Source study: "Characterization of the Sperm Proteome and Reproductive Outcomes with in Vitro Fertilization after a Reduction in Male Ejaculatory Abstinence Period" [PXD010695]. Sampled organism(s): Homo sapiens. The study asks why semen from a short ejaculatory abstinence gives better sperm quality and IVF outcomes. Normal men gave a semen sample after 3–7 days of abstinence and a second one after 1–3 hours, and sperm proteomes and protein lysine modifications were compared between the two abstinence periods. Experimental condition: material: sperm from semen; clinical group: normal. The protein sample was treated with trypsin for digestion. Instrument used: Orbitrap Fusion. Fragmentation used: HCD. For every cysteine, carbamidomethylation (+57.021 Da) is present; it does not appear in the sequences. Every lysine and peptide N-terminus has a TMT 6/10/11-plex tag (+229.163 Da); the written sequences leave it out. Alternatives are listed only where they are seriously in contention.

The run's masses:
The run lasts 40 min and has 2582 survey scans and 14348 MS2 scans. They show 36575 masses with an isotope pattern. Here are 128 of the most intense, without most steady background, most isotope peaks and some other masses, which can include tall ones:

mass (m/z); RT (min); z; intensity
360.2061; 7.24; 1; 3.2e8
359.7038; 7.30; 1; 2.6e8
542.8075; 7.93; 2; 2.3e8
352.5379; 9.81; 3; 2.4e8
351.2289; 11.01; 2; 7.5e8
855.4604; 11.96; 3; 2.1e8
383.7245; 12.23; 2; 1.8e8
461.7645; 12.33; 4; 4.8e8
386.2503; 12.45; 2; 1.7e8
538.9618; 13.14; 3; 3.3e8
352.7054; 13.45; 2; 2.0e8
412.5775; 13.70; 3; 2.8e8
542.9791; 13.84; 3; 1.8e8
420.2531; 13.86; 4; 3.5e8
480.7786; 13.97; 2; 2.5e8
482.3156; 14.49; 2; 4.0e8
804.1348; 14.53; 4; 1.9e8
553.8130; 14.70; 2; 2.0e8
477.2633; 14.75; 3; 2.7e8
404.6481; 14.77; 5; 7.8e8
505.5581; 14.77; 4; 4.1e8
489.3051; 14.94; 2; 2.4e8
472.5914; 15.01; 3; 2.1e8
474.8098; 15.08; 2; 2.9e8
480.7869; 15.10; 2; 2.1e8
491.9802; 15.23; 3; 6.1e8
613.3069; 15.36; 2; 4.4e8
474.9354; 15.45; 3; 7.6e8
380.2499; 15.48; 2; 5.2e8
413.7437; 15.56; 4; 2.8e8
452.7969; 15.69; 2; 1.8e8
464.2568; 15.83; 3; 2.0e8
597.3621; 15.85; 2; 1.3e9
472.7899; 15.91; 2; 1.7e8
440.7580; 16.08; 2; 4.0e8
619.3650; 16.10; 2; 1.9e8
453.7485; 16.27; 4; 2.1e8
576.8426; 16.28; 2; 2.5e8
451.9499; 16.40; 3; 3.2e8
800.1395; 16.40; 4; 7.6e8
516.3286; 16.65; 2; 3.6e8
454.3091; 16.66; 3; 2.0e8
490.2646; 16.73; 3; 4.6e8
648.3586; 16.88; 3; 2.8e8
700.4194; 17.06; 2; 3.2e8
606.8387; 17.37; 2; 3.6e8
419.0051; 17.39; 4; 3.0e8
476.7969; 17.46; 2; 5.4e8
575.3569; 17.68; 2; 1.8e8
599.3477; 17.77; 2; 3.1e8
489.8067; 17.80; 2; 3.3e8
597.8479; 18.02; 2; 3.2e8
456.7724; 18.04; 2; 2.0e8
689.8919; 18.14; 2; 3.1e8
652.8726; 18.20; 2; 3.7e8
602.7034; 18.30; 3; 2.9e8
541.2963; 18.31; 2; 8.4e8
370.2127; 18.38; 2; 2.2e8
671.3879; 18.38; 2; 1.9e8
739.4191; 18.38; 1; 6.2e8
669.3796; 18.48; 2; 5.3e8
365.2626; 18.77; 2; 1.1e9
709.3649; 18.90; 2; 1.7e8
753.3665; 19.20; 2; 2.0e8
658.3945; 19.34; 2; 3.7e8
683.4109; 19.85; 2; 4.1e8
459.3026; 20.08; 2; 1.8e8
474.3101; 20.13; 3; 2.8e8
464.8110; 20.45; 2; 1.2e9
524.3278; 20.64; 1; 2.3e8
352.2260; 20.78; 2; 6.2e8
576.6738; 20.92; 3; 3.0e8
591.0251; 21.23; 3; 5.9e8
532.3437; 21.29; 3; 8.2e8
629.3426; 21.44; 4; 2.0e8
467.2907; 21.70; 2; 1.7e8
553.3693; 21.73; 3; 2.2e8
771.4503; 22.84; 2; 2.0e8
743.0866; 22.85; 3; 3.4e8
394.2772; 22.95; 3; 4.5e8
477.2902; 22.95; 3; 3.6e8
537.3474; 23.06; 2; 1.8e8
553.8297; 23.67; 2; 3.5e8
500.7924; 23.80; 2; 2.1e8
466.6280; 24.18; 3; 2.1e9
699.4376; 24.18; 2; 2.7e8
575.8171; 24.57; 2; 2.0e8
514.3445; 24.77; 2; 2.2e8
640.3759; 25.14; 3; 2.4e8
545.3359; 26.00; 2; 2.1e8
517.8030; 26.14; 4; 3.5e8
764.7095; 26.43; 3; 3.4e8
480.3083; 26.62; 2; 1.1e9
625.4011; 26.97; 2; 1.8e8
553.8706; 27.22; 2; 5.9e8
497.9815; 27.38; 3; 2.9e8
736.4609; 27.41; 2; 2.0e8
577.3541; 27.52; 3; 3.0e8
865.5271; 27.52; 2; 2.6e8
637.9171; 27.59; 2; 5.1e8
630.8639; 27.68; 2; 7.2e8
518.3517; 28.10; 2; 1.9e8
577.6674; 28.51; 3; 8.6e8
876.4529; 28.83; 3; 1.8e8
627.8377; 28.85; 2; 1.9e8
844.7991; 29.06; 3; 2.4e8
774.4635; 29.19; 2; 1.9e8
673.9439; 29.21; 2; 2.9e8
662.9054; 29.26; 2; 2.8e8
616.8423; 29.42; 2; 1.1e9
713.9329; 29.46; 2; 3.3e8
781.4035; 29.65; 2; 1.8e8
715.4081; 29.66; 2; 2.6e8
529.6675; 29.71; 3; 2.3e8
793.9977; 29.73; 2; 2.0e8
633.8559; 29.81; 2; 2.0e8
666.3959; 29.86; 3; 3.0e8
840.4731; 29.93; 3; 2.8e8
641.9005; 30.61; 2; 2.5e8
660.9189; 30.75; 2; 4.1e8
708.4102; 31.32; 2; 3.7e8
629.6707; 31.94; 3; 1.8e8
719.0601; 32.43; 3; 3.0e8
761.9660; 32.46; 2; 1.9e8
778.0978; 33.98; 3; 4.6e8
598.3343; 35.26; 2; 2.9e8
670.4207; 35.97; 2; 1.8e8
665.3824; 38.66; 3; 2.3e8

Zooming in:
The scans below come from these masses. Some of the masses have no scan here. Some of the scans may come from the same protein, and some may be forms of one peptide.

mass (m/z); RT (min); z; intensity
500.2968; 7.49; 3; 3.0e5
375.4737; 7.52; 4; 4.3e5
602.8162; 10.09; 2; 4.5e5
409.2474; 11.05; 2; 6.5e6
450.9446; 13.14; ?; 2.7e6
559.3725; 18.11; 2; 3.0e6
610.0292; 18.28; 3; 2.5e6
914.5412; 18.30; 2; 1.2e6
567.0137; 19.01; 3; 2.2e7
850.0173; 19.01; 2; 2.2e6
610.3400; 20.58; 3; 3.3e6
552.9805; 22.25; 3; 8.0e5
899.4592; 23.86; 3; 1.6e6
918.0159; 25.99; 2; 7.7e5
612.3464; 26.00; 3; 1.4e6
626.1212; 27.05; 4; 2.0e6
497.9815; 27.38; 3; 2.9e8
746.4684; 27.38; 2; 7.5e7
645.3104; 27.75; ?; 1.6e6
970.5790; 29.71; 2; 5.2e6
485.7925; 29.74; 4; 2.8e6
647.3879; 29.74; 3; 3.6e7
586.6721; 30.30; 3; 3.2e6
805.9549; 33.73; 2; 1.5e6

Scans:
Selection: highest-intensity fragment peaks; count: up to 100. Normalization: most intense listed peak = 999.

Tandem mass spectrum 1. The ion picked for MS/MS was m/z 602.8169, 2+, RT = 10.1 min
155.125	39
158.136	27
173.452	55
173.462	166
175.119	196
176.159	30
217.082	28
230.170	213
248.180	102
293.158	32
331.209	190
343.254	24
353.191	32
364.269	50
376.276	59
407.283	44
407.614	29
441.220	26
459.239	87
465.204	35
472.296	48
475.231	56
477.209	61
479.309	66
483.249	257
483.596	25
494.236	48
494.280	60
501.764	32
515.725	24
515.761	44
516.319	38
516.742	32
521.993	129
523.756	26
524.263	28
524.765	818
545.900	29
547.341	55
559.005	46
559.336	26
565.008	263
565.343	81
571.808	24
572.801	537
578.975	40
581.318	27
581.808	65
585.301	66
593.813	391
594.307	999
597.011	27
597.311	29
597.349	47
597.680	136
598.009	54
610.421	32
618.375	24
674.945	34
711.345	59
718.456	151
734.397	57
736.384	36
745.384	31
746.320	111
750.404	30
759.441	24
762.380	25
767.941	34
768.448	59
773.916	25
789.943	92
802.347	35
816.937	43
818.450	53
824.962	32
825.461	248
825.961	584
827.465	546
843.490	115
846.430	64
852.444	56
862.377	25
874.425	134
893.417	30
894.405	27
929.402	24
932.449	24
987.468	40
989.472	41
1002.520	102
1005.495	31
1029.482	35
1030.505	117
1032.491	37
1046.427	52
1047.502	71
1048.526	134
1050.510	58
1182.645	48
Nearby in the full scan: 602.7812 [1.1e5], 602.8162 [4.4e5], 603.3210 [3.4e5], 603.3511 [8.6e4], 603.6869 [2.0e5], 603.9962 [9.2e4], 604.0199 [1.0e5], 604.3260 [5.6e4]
What each peak is: y1 (175.119); y3 (331.209); y5 (597.311); y7 (862.377); b1 (343.254); b2 (494.280); b4 (745.384); b5 (874.425); b7 (1030.505); b7^2 (515.761); a5 (846.430); a7 (1002.520); prec-18^2 (593.813); prec-17^2 (594.307); whole tag (230.170)
Hits:
#1 IENHEGVR, carrying a sodium ion in place of a proton (+21.982 Da) at an undetermined site	50%
Protein: Pyruvate kinase PKM (PKM, P14618), if the peptide is right

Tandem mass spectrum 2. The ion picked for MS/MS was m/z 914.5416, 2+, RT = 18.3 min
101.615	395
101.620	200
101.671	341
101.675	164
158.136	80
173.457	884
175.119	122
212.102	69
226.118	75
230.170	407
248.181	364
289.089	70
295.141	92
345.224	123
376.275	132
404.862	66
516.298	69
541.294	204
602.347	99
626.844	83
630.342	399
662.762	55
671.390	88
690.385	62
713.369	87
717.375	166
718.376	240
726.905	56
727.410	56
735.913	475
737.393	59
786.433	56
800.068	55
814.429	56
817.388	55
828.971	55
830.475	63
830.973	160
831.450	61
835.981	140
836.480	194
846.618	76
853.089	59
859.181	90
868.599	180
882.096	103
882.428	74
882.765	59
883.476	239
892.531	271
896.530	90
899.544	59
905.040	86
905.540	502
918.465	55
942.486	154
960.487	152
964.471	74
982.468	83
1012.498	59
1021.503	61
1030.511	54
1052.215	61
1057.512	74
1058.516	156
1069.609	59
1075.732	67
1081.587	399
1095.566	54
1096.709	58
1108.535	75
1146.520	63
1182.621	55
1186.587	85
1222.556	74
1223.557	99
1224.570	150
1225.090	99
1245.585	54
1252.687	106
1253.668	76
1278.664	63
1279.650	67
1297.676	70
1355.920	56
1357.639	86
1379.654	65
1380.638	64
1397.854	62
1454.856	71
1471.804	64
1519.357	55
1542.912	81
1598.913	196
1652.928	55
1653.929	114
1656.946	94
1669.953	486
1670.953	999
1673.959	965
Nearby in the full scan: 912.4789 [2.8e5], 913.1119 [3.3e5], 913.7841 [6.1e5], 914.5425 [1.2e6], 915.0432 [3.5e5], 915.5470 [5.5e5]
What each peak is: y1 (376.275); y3 (846.618); y5 (1096.709); y8 (1397.854); y9 (1454.856); b7 (831.450); b8 (982.468); b9 (1095.566); b10^2 (726.905); b8-18 (964.471); prec-18^2 (905.540); whole tag (230.170); b10^2 isotope (727.410)
Hits:
#1 GSGTAEVELKK with a sodium ion in place of a proton (+21.982 Da) (unlocalised)	40%
Protein: Pyruvate kinase PKM (PKM, P14618), if the peptide is right

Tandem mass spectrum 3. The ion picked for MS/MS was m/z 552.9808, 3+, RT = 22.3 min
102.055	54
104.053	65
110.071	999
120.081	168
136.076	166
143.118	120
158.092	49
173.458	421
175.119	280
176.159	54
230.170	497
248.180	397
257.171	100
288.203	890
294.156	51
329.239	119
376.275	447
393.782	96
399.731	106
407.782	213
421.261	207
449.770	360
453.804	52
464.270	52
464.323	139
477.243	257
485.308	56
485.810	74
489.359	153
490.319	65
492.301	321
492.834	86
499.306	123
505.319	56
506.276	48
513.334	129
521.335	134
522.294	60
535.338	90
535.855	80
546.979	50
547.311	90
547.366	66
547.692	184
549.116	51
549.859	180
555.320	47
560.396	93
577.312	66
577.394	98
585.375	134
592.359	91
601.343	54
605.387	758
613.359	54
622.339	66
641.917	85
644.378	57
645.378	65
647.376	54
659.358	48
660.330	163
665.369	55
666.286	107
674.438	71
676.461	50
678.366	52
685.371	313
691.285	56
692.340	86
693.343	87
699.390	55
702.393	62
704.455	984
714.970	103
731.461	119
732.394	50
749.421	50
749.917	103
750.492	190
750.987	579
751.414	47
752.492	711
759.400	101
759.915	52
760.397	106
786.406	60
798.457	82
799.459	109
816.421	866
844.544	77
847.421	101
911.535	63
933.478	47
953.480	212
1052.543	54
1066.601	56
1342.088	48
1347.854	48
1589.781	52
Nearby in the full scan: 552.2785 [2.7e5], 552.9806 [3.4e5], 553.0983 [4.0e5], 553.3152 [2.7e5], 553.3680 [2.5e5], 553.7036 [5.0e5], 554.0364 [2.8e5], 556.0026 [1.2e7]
What each peak is: y1 (175.119); y2 (288.203); y5 (660.330); y6 (759.400); y7 (816.421); y8 (953.480); y8^2 (477.243); y9 (1052.543); b1 (329.239); b2 (492.301); b3 (605.387); b4 (704.455); b5^2 (421.261); b6^2 (449.770); b7^2 (499.306); b10^2 (685.371); y1-17 (158.092); a3 (577.394); a4 (676.461); prec-18^3 (546.979); internal-VHG (294.156); imm. E (102.055); imm. H (110.071); imm. Y (136.076); whole tag (230.170); prec-18^3 isotope (547.311)
Hits:
#1 VYIVHGVQEDLR	99%
Protein: Exosome complex component RRP42 (EXOSC7, Q15024)
Likely also present: GKGILGNAIK (3+), giving y1 (376.275); y2 (489.359); y3 (560.396); y4 (674.438); y5 (731.461); y6 (844.544)

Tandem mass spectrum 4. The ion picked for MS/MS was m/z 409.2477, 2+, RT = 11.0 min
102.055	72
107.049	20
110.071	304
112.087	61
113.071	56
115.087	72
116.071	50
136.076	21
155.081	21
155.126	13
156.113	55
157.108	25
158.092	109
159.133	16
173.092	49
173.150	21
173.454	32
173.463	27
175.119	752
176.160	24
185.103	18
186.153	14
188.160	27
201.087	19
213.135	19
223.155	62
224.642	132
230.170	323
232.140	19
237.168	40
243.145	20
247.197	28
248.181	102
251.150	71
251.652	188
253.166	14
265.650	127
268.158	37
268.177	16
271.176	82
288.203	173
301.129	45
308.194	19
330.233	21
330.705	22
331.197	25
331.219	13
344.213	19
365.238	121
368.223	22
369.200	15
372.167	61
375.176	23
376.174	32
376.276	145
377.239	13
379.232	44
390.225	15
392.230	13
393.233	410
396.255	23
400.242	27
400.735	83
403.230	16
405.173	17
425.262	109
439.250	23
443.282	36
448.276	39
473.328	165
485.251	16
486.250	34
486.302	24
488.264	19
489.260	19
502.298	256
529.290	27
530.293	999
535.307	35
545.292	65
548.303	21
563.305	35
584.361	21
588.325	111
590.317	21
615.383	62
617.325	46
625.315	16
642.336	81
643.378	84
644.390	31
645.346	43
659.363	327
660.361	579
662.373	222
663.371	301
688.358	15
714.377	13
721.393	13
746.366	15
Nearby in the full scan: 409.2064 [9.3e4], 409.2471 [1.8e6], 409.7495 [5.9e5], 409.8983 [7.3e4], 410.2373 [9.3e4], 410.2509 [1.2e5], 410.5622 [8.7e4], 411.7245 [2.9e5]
What each peak is: -
Hits: not identified

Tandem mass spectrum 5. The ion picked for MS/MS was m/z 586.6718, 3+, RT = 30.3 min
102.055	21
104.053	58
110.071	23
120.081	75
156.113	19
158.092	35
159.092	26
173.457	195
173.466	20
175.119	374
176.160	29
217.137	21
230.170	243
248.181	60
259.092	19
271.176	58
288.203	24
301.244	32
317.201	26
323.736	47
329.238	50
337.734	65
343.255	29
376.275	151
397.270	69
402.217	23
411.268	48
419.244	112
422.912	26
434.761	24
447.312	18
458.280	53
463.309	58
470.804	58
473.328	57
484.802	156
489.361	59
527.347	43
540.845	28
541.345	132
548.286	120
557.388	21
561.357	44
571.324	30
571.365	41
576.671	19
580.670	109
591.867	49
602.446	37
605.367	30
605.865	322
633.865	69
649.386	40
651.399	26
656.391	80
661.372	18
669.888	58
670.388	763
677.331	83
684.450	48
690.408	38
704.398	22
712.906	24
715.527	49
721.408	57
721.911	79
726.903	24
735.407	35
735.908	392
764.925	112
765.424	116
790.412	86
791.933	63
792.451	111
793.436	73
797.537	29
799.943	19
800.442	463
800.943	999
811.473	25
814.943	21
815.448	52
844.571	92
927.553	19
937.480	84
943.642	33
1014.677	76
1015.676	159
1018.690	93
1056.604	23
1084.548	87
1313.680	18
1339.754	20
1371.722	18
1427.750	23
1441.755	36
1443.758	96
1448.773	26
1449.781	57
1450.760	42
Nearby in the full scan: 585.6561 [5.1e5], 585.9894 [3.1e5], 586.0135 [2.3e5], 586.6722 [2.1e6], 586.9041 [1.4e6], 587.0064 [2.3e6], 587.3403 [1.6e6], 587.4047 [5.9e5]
What each peak is: y1 (175.119); y2 (288.203); y3 (419.244); y4 (548.286); y5 (677.331); y6 (790.412); y7 (937.480); y8 (1084.548); y9^2 (721.408); b1 (317.201); b2^2 (337.734); b3^2 (411.268); b4^2 (484.802); b5^2 (541.345); b6^2 (605.865); b7^2 (670.388); b8^2 (735.908); b9^2 (792.451); y1-17 (158.092); y2-17 (271.176); y3-17 (402.217); b8-18^2 (726.903); prec-18^3 (580.670); internal-EE (259.092); imm. E (102.055); imm. M (104.053); imm. F (120.081); whole tag (230.170); y9^2 isotope (721.911)
Hits:
#1 SKFFIEEMIR	99%
Protein: UDP-glucose 4-epimerase (GALE, Q14376)

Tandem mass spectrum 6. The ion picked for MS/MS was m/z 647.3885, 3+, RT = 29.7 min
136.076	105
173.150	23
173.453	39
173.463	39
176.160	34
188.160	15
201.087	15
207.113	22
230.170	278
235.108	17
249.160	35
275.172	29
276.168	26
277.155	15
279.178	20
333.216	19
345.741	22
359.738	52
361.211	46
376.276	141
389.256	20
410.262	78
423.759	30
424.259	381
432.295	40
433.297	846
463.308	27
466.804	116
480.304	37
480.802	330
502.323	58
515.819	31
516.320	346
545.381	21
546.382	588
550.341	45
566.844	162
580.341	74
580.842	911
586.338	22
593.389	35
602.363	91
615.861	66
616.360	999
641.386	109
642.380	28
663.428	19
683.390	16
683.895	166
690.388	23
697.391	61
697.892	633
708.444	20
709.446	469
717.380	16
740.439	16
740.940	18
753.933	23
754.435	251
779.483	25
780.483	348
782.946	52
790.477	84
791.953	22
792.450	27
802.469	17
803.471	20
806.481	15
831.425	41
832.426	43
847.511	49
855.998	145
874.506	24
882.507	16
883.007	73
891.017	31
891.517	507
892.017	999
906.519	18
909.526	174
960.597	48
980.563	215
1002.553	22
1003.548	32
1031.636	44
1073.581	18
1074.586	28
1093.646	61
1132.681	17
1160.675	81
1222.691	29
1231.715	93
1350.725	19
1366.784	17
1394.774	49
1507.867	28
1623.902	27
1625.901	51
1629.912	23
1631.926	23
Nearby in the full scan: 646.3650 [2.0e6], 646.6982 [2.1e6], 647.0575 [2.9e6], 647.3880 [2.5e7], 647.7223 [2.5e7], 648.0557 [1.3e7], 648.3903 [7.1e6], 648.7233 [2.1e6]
What each peak is: y1 (376.276); y2 (433.297); y3 (546.382); y4 (709.446); y5 (780.483); y6 (909.526); y7 (980.563); y8 (1093.646); y9 (1222.691); y10^2 (790.477); b1 (361.211); b2^2 (359.738); b3 (847.511); b3^2 (424.259); b4 (960.597); b4^2 (480.802); b5 (1031.636); b5^2 (516.320); b6 (1160.675); b6^2 (580.842); b7 (1231.715); b7^2 (616.360); b8 (1394.774); b8^2 (697.892); b9 (1507.867); b9^2 (754.435); b10^2 (782.946); y6-18 (891.517); a1 (333.216); a6 (1132.681); a8 (1366.784); prec-18^3 (641.386); internal-AE (201.087); internal-AY-28 (207.113); internal-AY (235.108); internal-YL-28 (249.160); internal-YL (277.155); imm. Y (136.076); whole tag (230.170)
Hits:
#1 MKEIAEAYLGK	99%
Protein: Heat shock cognate 71 kDa protein (HSPA8, P11142)
Likely also present: QDLMNIAGTTLSSK (3+), giving y2 (463.308); y3 (550.341); b3 (586.338); y4 (663.428); b4 (717.380); b5 (831.425)

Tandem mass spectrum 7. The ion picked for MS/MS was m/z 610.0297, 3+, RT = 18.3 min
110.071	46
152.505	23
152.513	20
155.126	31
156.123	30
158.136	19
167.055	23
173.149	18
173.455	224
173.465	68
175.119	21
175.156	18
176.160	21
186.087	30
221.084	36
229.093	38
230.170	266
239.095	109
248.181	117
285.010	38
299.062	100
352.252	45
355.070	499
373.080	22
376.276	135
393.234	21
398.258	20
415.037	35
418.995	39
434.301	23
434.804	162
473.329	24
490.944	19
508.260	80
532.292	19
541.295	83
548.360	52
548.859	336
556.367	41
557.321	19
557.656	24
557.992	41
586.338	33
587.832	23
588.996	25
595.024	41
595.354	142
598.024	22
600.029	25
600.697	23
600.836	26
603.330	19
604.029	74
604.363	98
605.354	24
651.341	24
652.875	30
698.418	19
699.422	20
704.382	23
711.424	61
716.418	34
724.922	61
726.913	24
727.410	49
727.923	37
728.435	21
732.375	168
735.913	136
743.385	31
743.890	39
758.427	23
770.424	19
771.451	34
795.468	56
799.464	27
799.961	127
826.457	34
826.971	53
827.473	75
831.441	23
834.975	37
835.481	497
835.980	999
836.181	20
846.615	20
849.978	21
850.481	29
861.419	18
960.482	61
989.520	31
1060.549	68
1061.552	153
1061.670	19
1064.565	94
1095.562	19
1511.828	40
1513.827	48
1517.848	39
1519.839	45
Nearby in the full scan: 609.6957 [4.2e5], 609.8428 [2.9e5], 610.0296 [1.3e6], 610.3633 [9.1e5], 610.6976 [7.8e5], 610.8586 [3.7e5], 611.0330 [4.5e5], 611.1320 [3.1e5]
What each peak is: y1 (376.276); y3 (846.615); y5^2 (548.859); y8^2 (699.422); y10^2 (771.451); b4 (532.292); b5 (603.330); b6 (732.375); b7 (831.441); b10^2 (726.913); a6 (704.382); prec-18^3 (604.029); whole tag (230.170); prec-18^3 isotope (604.363)
Hits:
#1 GSGTAEVELKK plus a sodium ion in place of a proton (+21.982 Da), site not determined	40%
Protein: Pyruvate kinase PKM (PKM, P14618), if the peptide is right

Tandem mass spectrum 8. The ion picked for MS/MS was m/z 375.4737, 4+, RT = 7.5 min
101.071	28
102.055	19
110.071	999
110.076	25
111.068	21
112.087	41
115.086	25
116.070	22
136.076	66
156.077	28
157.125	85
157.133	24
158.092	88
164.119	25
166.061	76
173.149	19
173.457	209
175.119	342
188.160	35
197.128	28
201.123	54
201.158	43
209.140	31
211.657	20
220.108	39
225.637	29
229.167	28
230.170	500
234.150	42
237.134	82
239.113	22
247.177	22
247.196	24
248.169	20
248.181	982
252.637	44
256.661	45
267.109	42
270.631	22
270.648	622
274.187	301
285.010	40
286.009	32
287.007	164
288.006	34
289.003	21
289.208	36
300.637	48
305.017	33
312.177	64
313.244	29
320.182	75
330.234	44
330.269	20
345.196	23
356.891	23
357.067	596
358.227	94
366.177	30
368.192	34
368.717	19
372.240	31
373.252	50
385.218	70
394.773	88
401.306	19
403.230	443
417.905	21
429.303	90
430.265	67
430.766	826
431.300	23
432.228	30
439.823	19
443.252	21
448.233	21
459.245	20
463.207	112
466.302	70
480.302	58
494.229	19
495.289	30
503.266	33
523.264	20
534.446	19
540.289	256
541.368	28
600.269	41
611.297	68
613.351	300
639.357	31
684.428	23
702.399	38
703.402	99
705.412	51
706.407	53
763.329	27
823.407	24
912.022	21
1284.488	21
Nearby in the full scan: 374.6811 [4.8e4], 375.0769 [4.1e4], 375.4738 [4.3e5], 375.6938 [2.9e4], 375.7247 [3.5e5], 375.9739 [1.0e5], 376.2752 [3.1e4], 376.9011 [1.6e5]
What each peak is: y1 (175.119); y2 (274.187); y3 (403.230); y4 (540.289); y4^2 (270.648); y5 (639.357); y5^2 (320.182); b3^2 (373.252); b4^2 (430.766); b5^2 (480.302); b7^2 (613.351); y1-17 (158.092); y3-18 (385.218); y4-17 (523.264); y7-18 (823.407); internal-VH-28 (209.140); internal-VH (237.134); internal-HE-28 (239.113); internal-HE (267.109); internal-VHE (366.177); imm. E (102.055); imm. H (110.071); imm. R-17 (112.087); whole tag (230.170)
Hits:
#1 KASDVHEVR	99%
Protein: Pyruvate kinase PKM (PKM, P14618)

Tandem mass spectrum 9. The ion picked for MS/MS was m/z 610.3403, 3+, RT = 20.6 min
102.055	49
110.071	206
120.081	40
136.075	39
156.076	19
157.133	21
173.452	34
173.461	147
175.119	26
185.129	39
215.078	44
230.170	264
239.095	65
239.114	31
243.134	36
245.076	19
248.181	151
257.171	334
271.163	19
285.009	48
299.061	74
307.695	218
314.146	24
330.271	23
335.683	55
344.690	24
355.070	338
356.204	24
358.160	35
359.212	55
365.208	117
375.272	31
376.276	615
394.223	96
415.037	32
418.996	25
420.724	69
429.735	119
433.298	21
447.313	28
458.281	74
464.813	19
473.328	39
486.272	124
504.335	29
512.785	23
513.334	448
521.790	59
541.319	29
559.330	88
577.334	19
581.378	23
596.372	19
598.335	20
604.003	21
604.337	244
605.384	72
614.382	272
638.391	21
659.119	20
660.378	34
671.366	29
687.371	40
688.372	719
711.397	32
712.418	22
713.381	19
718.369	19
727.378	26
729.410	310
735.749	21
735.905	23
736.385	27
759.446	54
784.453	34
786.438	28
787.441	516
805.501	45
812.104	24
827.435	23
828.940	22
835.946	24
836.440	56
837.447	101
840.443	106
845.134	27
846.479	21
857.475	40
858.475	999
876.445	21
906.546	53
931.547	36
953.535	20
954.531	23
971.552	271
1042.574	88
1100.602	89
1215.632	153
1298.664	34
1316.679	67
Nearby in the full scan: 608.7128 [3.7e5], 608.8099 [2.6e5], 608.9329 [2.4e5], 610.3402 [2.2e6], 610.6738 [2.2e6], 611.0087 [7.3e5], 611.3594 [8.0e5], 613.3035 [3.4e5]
What each peak is: y1 (376.276); y2 (513.334); y2^2 (257.171); y3 (614.382); y3^2 (307.695); y4 (729.410); y4^2 (365.208); y6^2 (486.272); y7 (1042.574); y7^2 (521.790); y11^2 (735.905); b1 (359.212); b2 (458.281); b3 (559.330); b4 (688.372); b5 (787.441); b6 (858.475); b7 (971.552); b8 (1100.602); b9 (1215.632); b10 (1316.679); b11^2 (727.378); y3-18 (596.372); y4-18 (711.397); y4-18^2 (356.204); y5-18 (840.443); y5-18^2 (420.724); y7-18^2 (512.785); b3-18 (541.319); b10-18 (1298.664); b11-18^2 (718.369); a4 (660.378); a5 (759.446); prec-18^3 (604.337); internal-AL-28 (157.133); internal-AL (185.129); internal-TH (239.114); internal-LE (243.134); internal-ED (245.076); internal-LED (358.160); imm. E (102.055); imm. H (110.071); whole tag (230.170)
Hits:
#1 EVTEVALEDTHK	99%
Protein: Coiled-coil domain-containing protein 42 (CCDC42, Q96M95)

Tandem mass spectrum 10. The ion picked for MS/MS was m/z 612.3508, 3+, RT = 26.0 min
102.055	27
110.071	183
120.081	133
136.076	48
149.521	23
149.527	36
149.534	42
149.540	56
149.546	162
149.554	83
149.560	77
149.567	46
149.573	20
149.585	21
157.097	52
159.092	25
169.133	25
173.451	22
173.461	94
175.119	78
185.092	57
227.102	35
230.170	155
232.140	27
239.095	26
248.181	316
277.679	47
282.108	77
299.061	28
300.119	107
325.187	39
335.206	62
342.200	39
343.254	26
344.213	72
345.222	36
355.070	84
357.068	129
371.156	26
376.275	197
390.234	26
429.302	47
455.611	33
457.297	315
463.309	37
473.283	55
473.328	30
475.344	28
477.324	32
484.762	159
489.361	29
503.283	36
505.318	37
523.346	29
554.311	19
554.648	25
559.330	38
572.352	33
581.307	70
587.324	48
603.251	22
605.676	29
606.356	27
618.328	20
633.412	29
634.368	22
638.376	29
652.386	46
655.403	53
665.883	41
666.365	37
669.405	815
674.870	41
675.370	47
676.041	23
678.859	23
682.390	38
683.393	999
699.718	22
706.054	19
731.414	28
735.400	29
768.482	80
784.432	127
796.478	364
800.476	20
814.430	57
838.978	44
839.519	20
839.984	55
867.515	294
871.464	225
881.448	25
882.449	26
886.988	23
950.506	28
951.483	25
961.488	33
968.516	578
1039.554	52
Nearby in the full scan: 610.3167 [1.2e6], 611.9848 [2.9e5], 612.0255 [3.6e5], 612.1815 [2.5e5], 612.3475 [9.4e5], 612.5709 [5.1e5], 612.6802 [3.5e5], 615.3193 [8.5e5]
What each peak is: y1 (175.119); y2 (232.140); y3 (345.222); y4 (473.283); y5 (572.352); y6 (669.405); y6^2 (335.206); y7 (784.432); y8 (871.464); y9 (968.516); y9^2 (484.762); y10 (1039.554); b1 (344.213); b2 (457.297); b4 (683.393); b5 (796.478); b6 (867.515); y9-18 (950.506); y9-17 (951.483); b4-17 (666.365); a2 (429.302); a5 (768.482); a6 (839.519); internal-PS-28 (157.097); internal-PS (185.092); internal-PE (227.102); internal-PSD-18 (282.108); internal-PSD (300.119); internal-PVQ (325.187); internal-APSD (371.156); imm. E (102.055); whole tag (230.170)
Hits:
#1 NLPEIAPSDPVQIGR	90%
Protein: Autophagy-related protein 2 homolog B (ATG2B, Q96BY7)

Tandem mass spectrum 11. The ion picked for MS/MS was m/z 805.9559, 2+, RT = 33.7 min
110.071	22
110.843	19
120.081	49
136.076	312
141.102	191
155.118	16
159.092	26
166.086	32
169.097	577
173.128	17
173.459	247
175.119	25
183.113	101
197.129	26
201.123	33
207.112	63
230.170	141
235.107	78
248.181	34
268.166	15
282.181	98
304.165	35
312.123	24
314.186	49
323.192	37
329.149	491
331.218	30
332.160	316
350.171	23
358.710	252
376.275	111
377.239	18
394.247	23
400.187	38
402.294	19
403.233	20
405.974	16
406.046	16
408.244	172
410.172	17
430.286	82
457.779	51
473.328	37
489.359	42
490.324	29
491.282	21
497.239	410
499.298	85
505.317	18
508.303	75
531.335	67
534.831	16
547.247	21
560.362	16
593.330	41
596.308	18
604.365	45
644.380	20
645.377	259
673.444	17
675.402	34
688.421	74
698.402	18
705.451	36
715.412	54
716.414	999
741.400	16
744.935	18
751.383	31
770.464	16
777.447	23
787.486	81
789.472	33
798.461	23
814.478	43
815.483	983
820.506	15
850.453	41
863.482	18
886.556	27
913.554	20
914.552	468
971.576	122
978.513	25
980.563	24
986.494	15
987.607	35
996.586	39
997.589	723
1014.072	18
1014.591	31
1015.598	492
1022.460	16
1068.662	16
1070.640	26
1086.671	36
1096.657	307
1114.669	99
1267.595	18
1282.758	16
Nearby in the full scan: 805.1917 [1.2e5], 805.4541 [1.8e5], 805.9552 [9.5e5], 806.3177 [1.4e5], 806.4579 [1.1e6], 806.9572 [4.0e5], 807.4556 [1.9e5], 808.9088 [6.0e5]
What each peak is: y1 (166.086); y2 (329.149); y3 (400.187); y4 (497.239); y5 (596.308); b1 (331.218); b2 (430.286); b3 (531.335); b4 (645.377); b5 (716.414); b6 (815.483); b7 (914.552); b8 (1015.598); b9 (1114.669); b11 (1282.758); b5-18 (698.402); b6-17 (798.461); b8-18 (997.589); b9-18 (1096.657); a2 (402.294); a5 (688.421); a6 (787.486); a7 (886.556); a8 (987.607); a9 (1086.671); internal-PA-28 (141.102); internal-PA (169.097); internal-VT-28 (173.128); internal-VT-18 (183.113); internal-VP (197.129); internal-VT (201.123); internal-AY-28 (207.112); internal-AY (235.107); internal-VPA (268.166); internal-PAY (332.160); imm. F (120.081); imm. Y (136.076); whole tag (230.170)
Hits:
#1 TVTNAVVTVPAYF	99%
Protein: Heat shock cognate 71 kDa protein (HSPA8, P11142)

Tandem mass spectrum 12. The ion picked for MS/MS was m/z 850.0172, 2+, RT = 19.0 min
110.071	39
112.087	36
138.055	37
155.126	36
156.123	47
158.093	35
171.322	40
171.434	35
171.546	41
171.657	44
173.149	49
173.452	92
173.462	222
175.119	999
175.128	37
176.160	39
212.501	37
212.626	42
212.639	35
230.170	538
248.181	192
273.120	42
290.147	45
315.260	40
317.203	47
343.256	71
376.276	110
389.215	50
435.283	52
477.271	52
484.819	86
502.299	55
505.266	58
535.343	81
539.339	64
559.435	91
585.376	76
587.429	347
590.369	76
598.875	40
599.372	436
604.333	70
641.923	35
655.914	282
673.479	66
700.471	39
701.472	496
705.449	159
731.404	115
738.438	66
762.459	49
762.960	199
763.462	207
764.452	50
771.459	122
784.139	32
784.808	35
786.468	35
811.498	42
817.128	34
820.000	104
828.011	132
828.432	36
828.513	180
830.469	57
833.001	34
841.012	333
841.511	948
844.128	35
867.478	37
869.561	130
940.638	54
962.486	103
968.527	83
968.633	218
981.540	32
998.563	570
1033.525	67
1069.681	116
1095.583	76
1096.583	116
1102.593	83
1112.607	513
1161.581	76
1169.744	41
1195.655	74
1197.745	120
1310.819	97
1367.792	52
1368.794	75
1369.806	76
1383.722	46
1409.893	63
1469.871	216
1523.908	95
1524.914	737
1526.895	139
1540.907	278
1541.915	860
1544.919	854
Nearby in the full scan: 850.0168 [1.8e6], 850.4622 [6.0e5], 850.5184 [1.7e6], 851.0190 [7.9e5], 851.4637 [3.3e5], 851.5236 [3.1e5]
What each peak is: y1 (175.119); y2 (290.147); y3 (389.215); y4 (502.299); y6 (731.404); y7 (830.469); y9 (998.563); y10 (1112.607); b1 (587.429); b2 (701.472); b4 (869.561); b5 (968.633); b5^2 (484.819); b6 (1069.681); b6^2 (535.343); b7 (1197.745); b7^2 (599.372); b8 (1310.819); b8^2 (655.914); b9 (1409.893); b9^2 (705.449); b10 (1524.914); b10^2 (762.960); y1-17 (158.093); y2-17 (273.120); y9-17 (981.540); y10-17 (1095.583); b7-18^2 (590.369); a1 (559.435); a2 (673.479); a5 (940.638); a7 (1169.744); prec-18^2 (841.012); prec-17^2 (841.511); imm. R-17 (112.087); whole tag (230.170); b10^2 isotope (763.462)
Hits:
#1 KNPAVTQLVDR	99%
Protein: Carboxypeptidase D (CPD, O75976)

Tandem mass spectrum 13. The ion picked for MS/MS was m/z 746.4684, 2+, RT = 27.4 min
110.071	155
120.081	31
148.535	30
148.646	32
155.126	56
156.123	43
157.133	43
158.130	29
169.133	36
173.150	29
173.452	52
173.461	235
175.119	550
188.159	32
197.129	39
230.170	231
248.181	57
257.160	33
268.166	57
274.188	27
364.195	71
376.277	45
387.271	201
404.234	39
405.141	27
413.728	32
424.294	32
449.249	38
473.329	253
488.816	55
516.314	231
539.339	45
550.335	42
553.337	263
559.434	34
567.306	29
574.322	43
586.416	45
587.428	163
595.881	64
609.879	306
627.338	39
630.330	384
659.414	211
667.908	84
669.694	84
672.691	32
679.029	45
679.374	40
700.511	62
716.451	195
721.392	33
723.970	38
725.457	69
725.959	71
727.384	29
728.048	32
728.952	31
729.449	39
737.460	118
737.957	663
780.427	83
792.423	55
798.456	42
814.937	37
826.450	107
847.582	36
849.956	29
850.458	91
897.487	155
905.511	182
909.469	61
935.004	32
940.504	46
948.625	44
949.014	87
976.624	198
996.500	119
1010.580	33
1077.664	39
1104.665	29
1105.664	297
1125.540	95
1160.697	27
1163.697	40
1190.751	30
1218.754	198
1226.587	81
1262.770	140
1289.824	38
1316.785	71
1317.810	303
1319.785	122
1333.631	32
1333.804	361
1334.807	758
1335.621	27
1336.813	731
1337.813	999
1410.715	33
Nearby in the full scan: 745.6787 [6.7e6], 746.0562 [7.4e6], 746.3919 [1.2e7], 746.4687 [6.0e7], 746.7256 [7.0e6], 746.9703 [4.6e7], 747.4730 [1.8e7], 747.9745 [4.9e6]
What each peak is: y1 (175.119); y2 (274.188); y3 (387.271); y4 (516.314); y6 (792.423); y7 (905.511); b1 (587.428); b2 (700.511); b3 (847.582); b4 (976.624); b4^2 (488.816); b5 (1105.664); b5^2 (553.337); b6 (1218.754); b6^2 (609.879); b7 (1317.810); b7^2 (659.414); y2-17 (257.160); a1 (559.434); a4 (948.625); a5 (1077.664); a6 (1190.751); a7 (1289.824); prec-18^2 (737.460); prec-17^2 (737.957); imm. F (120.081); whole tag (230.170)
Hits:
#1 KLFEELVR	99%
Protein: a variant or close relative of Pyruvate kinase PKM (PKM, P14618)

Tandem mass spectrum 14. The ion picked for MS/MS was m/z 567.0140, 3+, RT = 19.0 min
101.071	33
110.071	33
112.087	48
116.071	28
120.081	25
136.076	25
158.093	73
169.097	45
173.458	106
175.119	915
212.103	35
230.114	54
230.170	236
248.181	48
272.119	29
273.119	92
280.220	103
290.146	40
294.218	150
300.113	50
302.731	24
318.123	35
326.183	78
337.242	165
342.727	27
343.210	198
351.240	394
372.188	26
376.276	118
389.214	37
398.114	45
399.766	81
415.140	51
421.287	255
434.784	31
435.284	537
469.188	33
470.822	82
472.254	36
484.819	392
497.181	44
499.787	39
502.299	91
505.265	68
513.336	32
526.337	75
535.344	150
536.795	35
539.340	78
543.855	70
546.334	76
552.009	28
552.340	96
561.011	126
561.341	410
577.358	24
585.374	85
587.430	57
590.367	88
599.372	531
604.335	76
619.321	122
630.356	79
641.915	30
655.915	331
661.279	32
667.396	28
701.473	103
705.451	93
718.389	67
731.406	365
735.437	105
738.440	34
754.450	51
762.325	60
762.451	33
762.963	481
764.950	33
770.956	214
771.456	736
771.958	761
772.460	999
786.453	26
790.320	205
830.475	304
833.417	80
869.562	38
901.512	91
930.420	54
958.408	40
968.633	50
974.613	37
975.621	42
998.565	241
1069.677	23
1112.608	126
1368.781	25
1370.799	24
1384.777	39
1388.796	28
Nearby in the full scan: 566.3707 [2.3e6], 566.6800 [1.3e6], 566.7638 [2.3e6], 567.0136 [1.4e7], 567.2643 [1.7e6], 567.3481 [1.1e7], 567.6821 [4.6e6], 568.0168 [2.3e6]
The same neutral mass as scan 12, at another charge and at about the same time. The peaks in common include scan 12's y1, y2, y3, y4, y6, y7, y9 and y10.
What each peak is: y1 (175.119); y2 (290.146); y3 (389.214); y4 (502.299); y5 (630.356); y6 (731.406); y7 (830.475); y8 (901.512); y9 (998.565); y9^2 (499.787); y10 (1112.608); b1 (587.430); b1^2 (294.218); b2 (701.473); b2^2 (351.240); b3^2 (399.766); b4 (869.562); b4^2 (435.284); b5 (968.633); b5^2 (484.819); b6 (1069.677); b6^2 (535.344); b7^2 (599.372); b8^2 (655.915); b9^2 (705.451); b10^2 (762.963); y1-17 (158.093); y2-17 (273.119); y3-17 (372.188); b2-17^2 (342.727); b6-18^2 (526.337); b7-18^2 (590.367); b10-17^2 (754.450); prec-18^3 (561.011); prec-17^3 (561.341); internal-PA (169.097); internal-NP (212.103); internal-TQ (230.114); imm. Q (101.071); imm. R-17 (112.087); whole tag (230.170)
Hits:
#1 KNPAVTQLVDR	99%
Protein: Carboxypeptidase D (CPD, O75976)

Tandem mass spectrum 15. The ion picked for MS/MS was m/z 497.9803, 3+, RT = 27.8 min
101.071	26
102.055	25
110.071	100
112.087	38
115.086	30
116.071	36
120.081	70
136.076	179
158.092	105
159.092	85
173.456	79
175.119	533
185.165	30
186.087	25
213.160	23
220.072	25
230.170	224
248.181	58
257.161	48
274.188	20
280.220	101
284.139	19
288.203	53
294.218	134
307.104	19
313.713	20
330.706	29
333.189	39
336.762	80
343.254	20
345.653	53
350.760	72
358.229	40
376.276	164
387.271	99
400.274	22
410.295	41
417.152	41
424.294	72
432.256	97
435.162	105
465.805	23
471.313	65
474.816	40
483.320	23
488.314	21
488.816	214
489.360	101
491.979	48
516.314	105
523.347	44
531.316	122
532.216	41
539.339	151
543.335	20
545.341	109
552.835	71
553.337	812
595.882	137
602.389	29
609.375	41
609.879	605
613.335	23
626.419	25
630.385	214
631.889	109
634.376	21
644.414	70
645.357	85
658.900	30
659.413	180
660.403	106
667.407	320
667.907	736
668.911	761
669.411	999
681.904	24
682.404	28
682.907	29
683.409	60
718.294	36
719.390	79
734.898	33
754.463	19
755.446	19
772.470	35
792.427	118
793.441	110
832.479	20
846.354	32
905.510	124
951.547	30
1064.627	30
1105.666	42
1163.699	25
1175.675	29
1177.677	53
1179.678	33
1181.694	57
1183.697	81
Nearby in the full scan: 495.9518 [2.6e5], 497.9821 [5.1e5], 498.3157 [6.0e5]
The same neutral mass as scan 13, in a different charge state and at about the same time. Shared peaks include scan 13's b6^2, b7^2, y1, y2, y3, y4, y6 and y7.
What each peak is: y1 (175.119); y2 (274.188); y3 (387.271); y4 (516.314); y5 (645.357); y6 (792.427); y7 (905.510); b1^2 (294.218); b2^2 (350.760); b3^2 (424.294); b4^2 (488.816); b5 (1105.666); b5^2 (553.337); b6^2 (609.879); b7^2 (659.413); y1-17 (158.092); y2-17 (257.161); prec-18^3 (491.979); imm. E (102.055); imm. R-17 (112.087); imm. F (120.081); whole tag (230.170)
Hits:
#1 KLFEELVR	99%
Protein: a variant or close relative of Pyruvate kinase PKM (PKM, P14618)

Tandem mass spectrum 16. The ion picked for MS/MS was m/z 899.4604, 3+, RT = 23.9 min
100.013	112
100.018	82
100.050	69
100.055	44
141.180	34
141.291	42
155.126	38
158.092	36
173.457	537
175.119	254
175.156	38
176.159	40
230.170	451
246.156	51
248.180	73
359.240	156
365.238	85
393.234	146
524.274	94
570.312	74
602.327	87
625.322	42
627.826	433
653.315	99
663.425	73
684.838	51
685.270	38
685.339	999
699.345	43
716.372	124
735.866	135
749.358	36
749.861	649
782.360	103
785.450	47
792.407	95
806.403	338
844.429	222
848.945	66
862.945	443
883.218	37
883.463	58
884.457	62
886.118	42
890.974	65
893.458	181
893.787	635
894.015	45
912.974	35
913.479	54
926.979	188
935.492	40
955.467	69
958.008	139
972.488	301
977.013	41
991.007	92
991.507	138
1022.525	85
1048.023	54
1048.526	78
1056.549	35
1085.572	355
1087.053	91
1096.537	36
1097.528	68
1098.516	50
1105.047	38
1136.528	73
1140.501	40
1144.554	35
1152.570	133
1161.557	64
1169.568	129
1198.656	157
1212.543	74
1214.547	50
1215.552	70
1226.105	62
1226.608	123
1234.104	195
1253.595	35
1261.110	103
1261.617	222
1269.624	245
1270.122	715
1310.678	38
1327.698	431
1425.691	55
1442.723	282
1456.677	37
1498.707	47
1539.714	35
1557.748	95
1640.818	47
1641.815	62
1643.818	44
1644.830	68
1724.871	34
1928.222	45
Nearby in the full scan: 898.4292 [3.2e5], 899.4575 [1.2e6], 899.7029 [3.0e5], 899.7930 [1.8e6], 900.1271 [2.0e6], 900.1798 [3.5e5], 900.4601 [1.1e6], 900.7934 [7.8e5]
What each peak is: y1 (175.119); y2 (246.156); y3 (359.240); y5 (602.327); y6 (716.372); y7 (844.429); y8 (972.488); y9 (1085.572); y10 (1198.656); y11 (1327.698); y12 (1442.723); y13 (1557.748); y14^2 (958.008); y15^2 (1022.525); y16^2 (1087.053); y17^2 (1152.570); b1 (393.234); b2 (524.274); b3 (653.315); b4 (782.360); b5^2 (570.312); b6^2 (627.826); b7^2 (685.339); b8 (1498.707); b8^2 (749.861); b9^2 (806.403); b10 (1724.871); b10^2 (862.945); b11^2 (926.979); b12^2 (991.007); b13^2 (1048.023); b14^2 (1105.047); b15^2 (1169.568); b16^2 (1226.105); y1-17 (158.092); y6-17 (699.345); y8-17 (955.467); y11-17 (1310.678); y12-17 (1425.691); b14-17^2 (1096.537); a1 (365.238); a3 (625.322); prec-18^3 (893.458); prec-17^3 (893.787); whole tag (230.170); b12^2 isotope (991.507); b13^2 isotope (1048.526); b16^2 isotope (1226.608)
Hits:
#1 YMEEKDDEILQQNNELAR	99%
Protein: Coiled-coil domain-containing protein 42 (CCDC42, Q96M95)

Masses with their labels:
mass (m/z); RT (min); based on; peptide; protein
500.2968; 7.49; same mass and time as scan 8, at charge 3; KASDVHEVR; PKM
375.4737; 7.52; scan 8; KASDVHEVR; PKM
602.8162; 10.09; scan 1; IENHEGVR + a sodium ion in place of a proton (+21.982 Da) (site open) (only a guess); PKM, if the peptide is right
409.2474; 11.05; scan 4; no label; -
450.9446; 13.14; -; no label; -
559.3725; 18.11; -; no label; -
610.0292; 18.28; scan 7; GSGTAEVELKK and a sodium ion in place of a proton (+21.982 Da), position not fixed by the fragments (only a guess); PKM, if the peptide is right
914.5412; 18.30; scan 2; GSGTAEVELKK with a sodium ion in place of a proton (+21.982 Da); the site is not settled (only a guess); PKM, if the peptide is right
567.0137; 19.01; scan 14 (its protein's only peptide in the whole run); KNPAVTQLVDR; CPD (rests on one peptide)
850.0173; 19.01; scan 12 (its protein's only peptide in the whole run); KNPAVTQLVDR; CPD (rests on one peptide)
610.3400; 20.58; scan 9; EVTEVALEDTHK; CCDC42
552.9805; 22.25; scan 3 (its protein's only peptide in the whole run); VYIVHGVQEDLR; EXOSC7 (rests on one peptide)
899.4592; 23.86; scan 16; YMEEKDDEILQQNNELAR; CCDC42
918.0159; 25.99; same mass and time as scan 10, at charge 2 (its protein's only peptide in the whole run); NLPEIAPSDPVQIGR; ATG2B (rests on one peptide)
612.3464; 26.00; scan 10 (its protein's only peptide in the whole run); NLPEIAPSDPVQIGR; ATG2B (rests on one peptide)
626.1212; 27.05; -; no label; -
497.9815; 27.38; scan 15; KLFEELVR; a variant or close relative of PKM
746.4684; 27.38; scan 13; KLFEELVR; a variant or close relative of PKM
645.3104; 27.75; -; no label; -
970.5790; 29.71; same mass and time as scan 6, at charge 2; MKEIAEAYLGK; HSPA8
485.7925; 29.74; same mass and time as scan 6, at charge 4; MKEIAEAYLGK; HSPA8
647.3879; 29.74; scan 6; MKEIAEAYLGK; HSPA8
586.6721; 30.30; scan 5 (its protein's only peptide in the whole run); SKFFIEEMIR; GALE (rests on one peptide)
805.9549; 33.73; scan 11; TVTNAVVTVPAYF; HSPA8

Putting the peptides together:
- Scans 6 and 11: 2 peptides of Heat shock cognate 71 kDa protein (HSPA8, P11142). These scans cover residues 127-150 of its 646 residues.
- Scans 8, 13 and 15: 2 peptides of Pyruvate kinase PKM (PKM, P14618) or of its close relatives. Scans 1, 2 and 7 may belong here too.
- Scans 9 and 16: 2 peptides of Coiled-coil domain-containing protein 42 (CCDC42, Q96M95). These scans cover residues 206-223 and 276-287 of its 316 residues.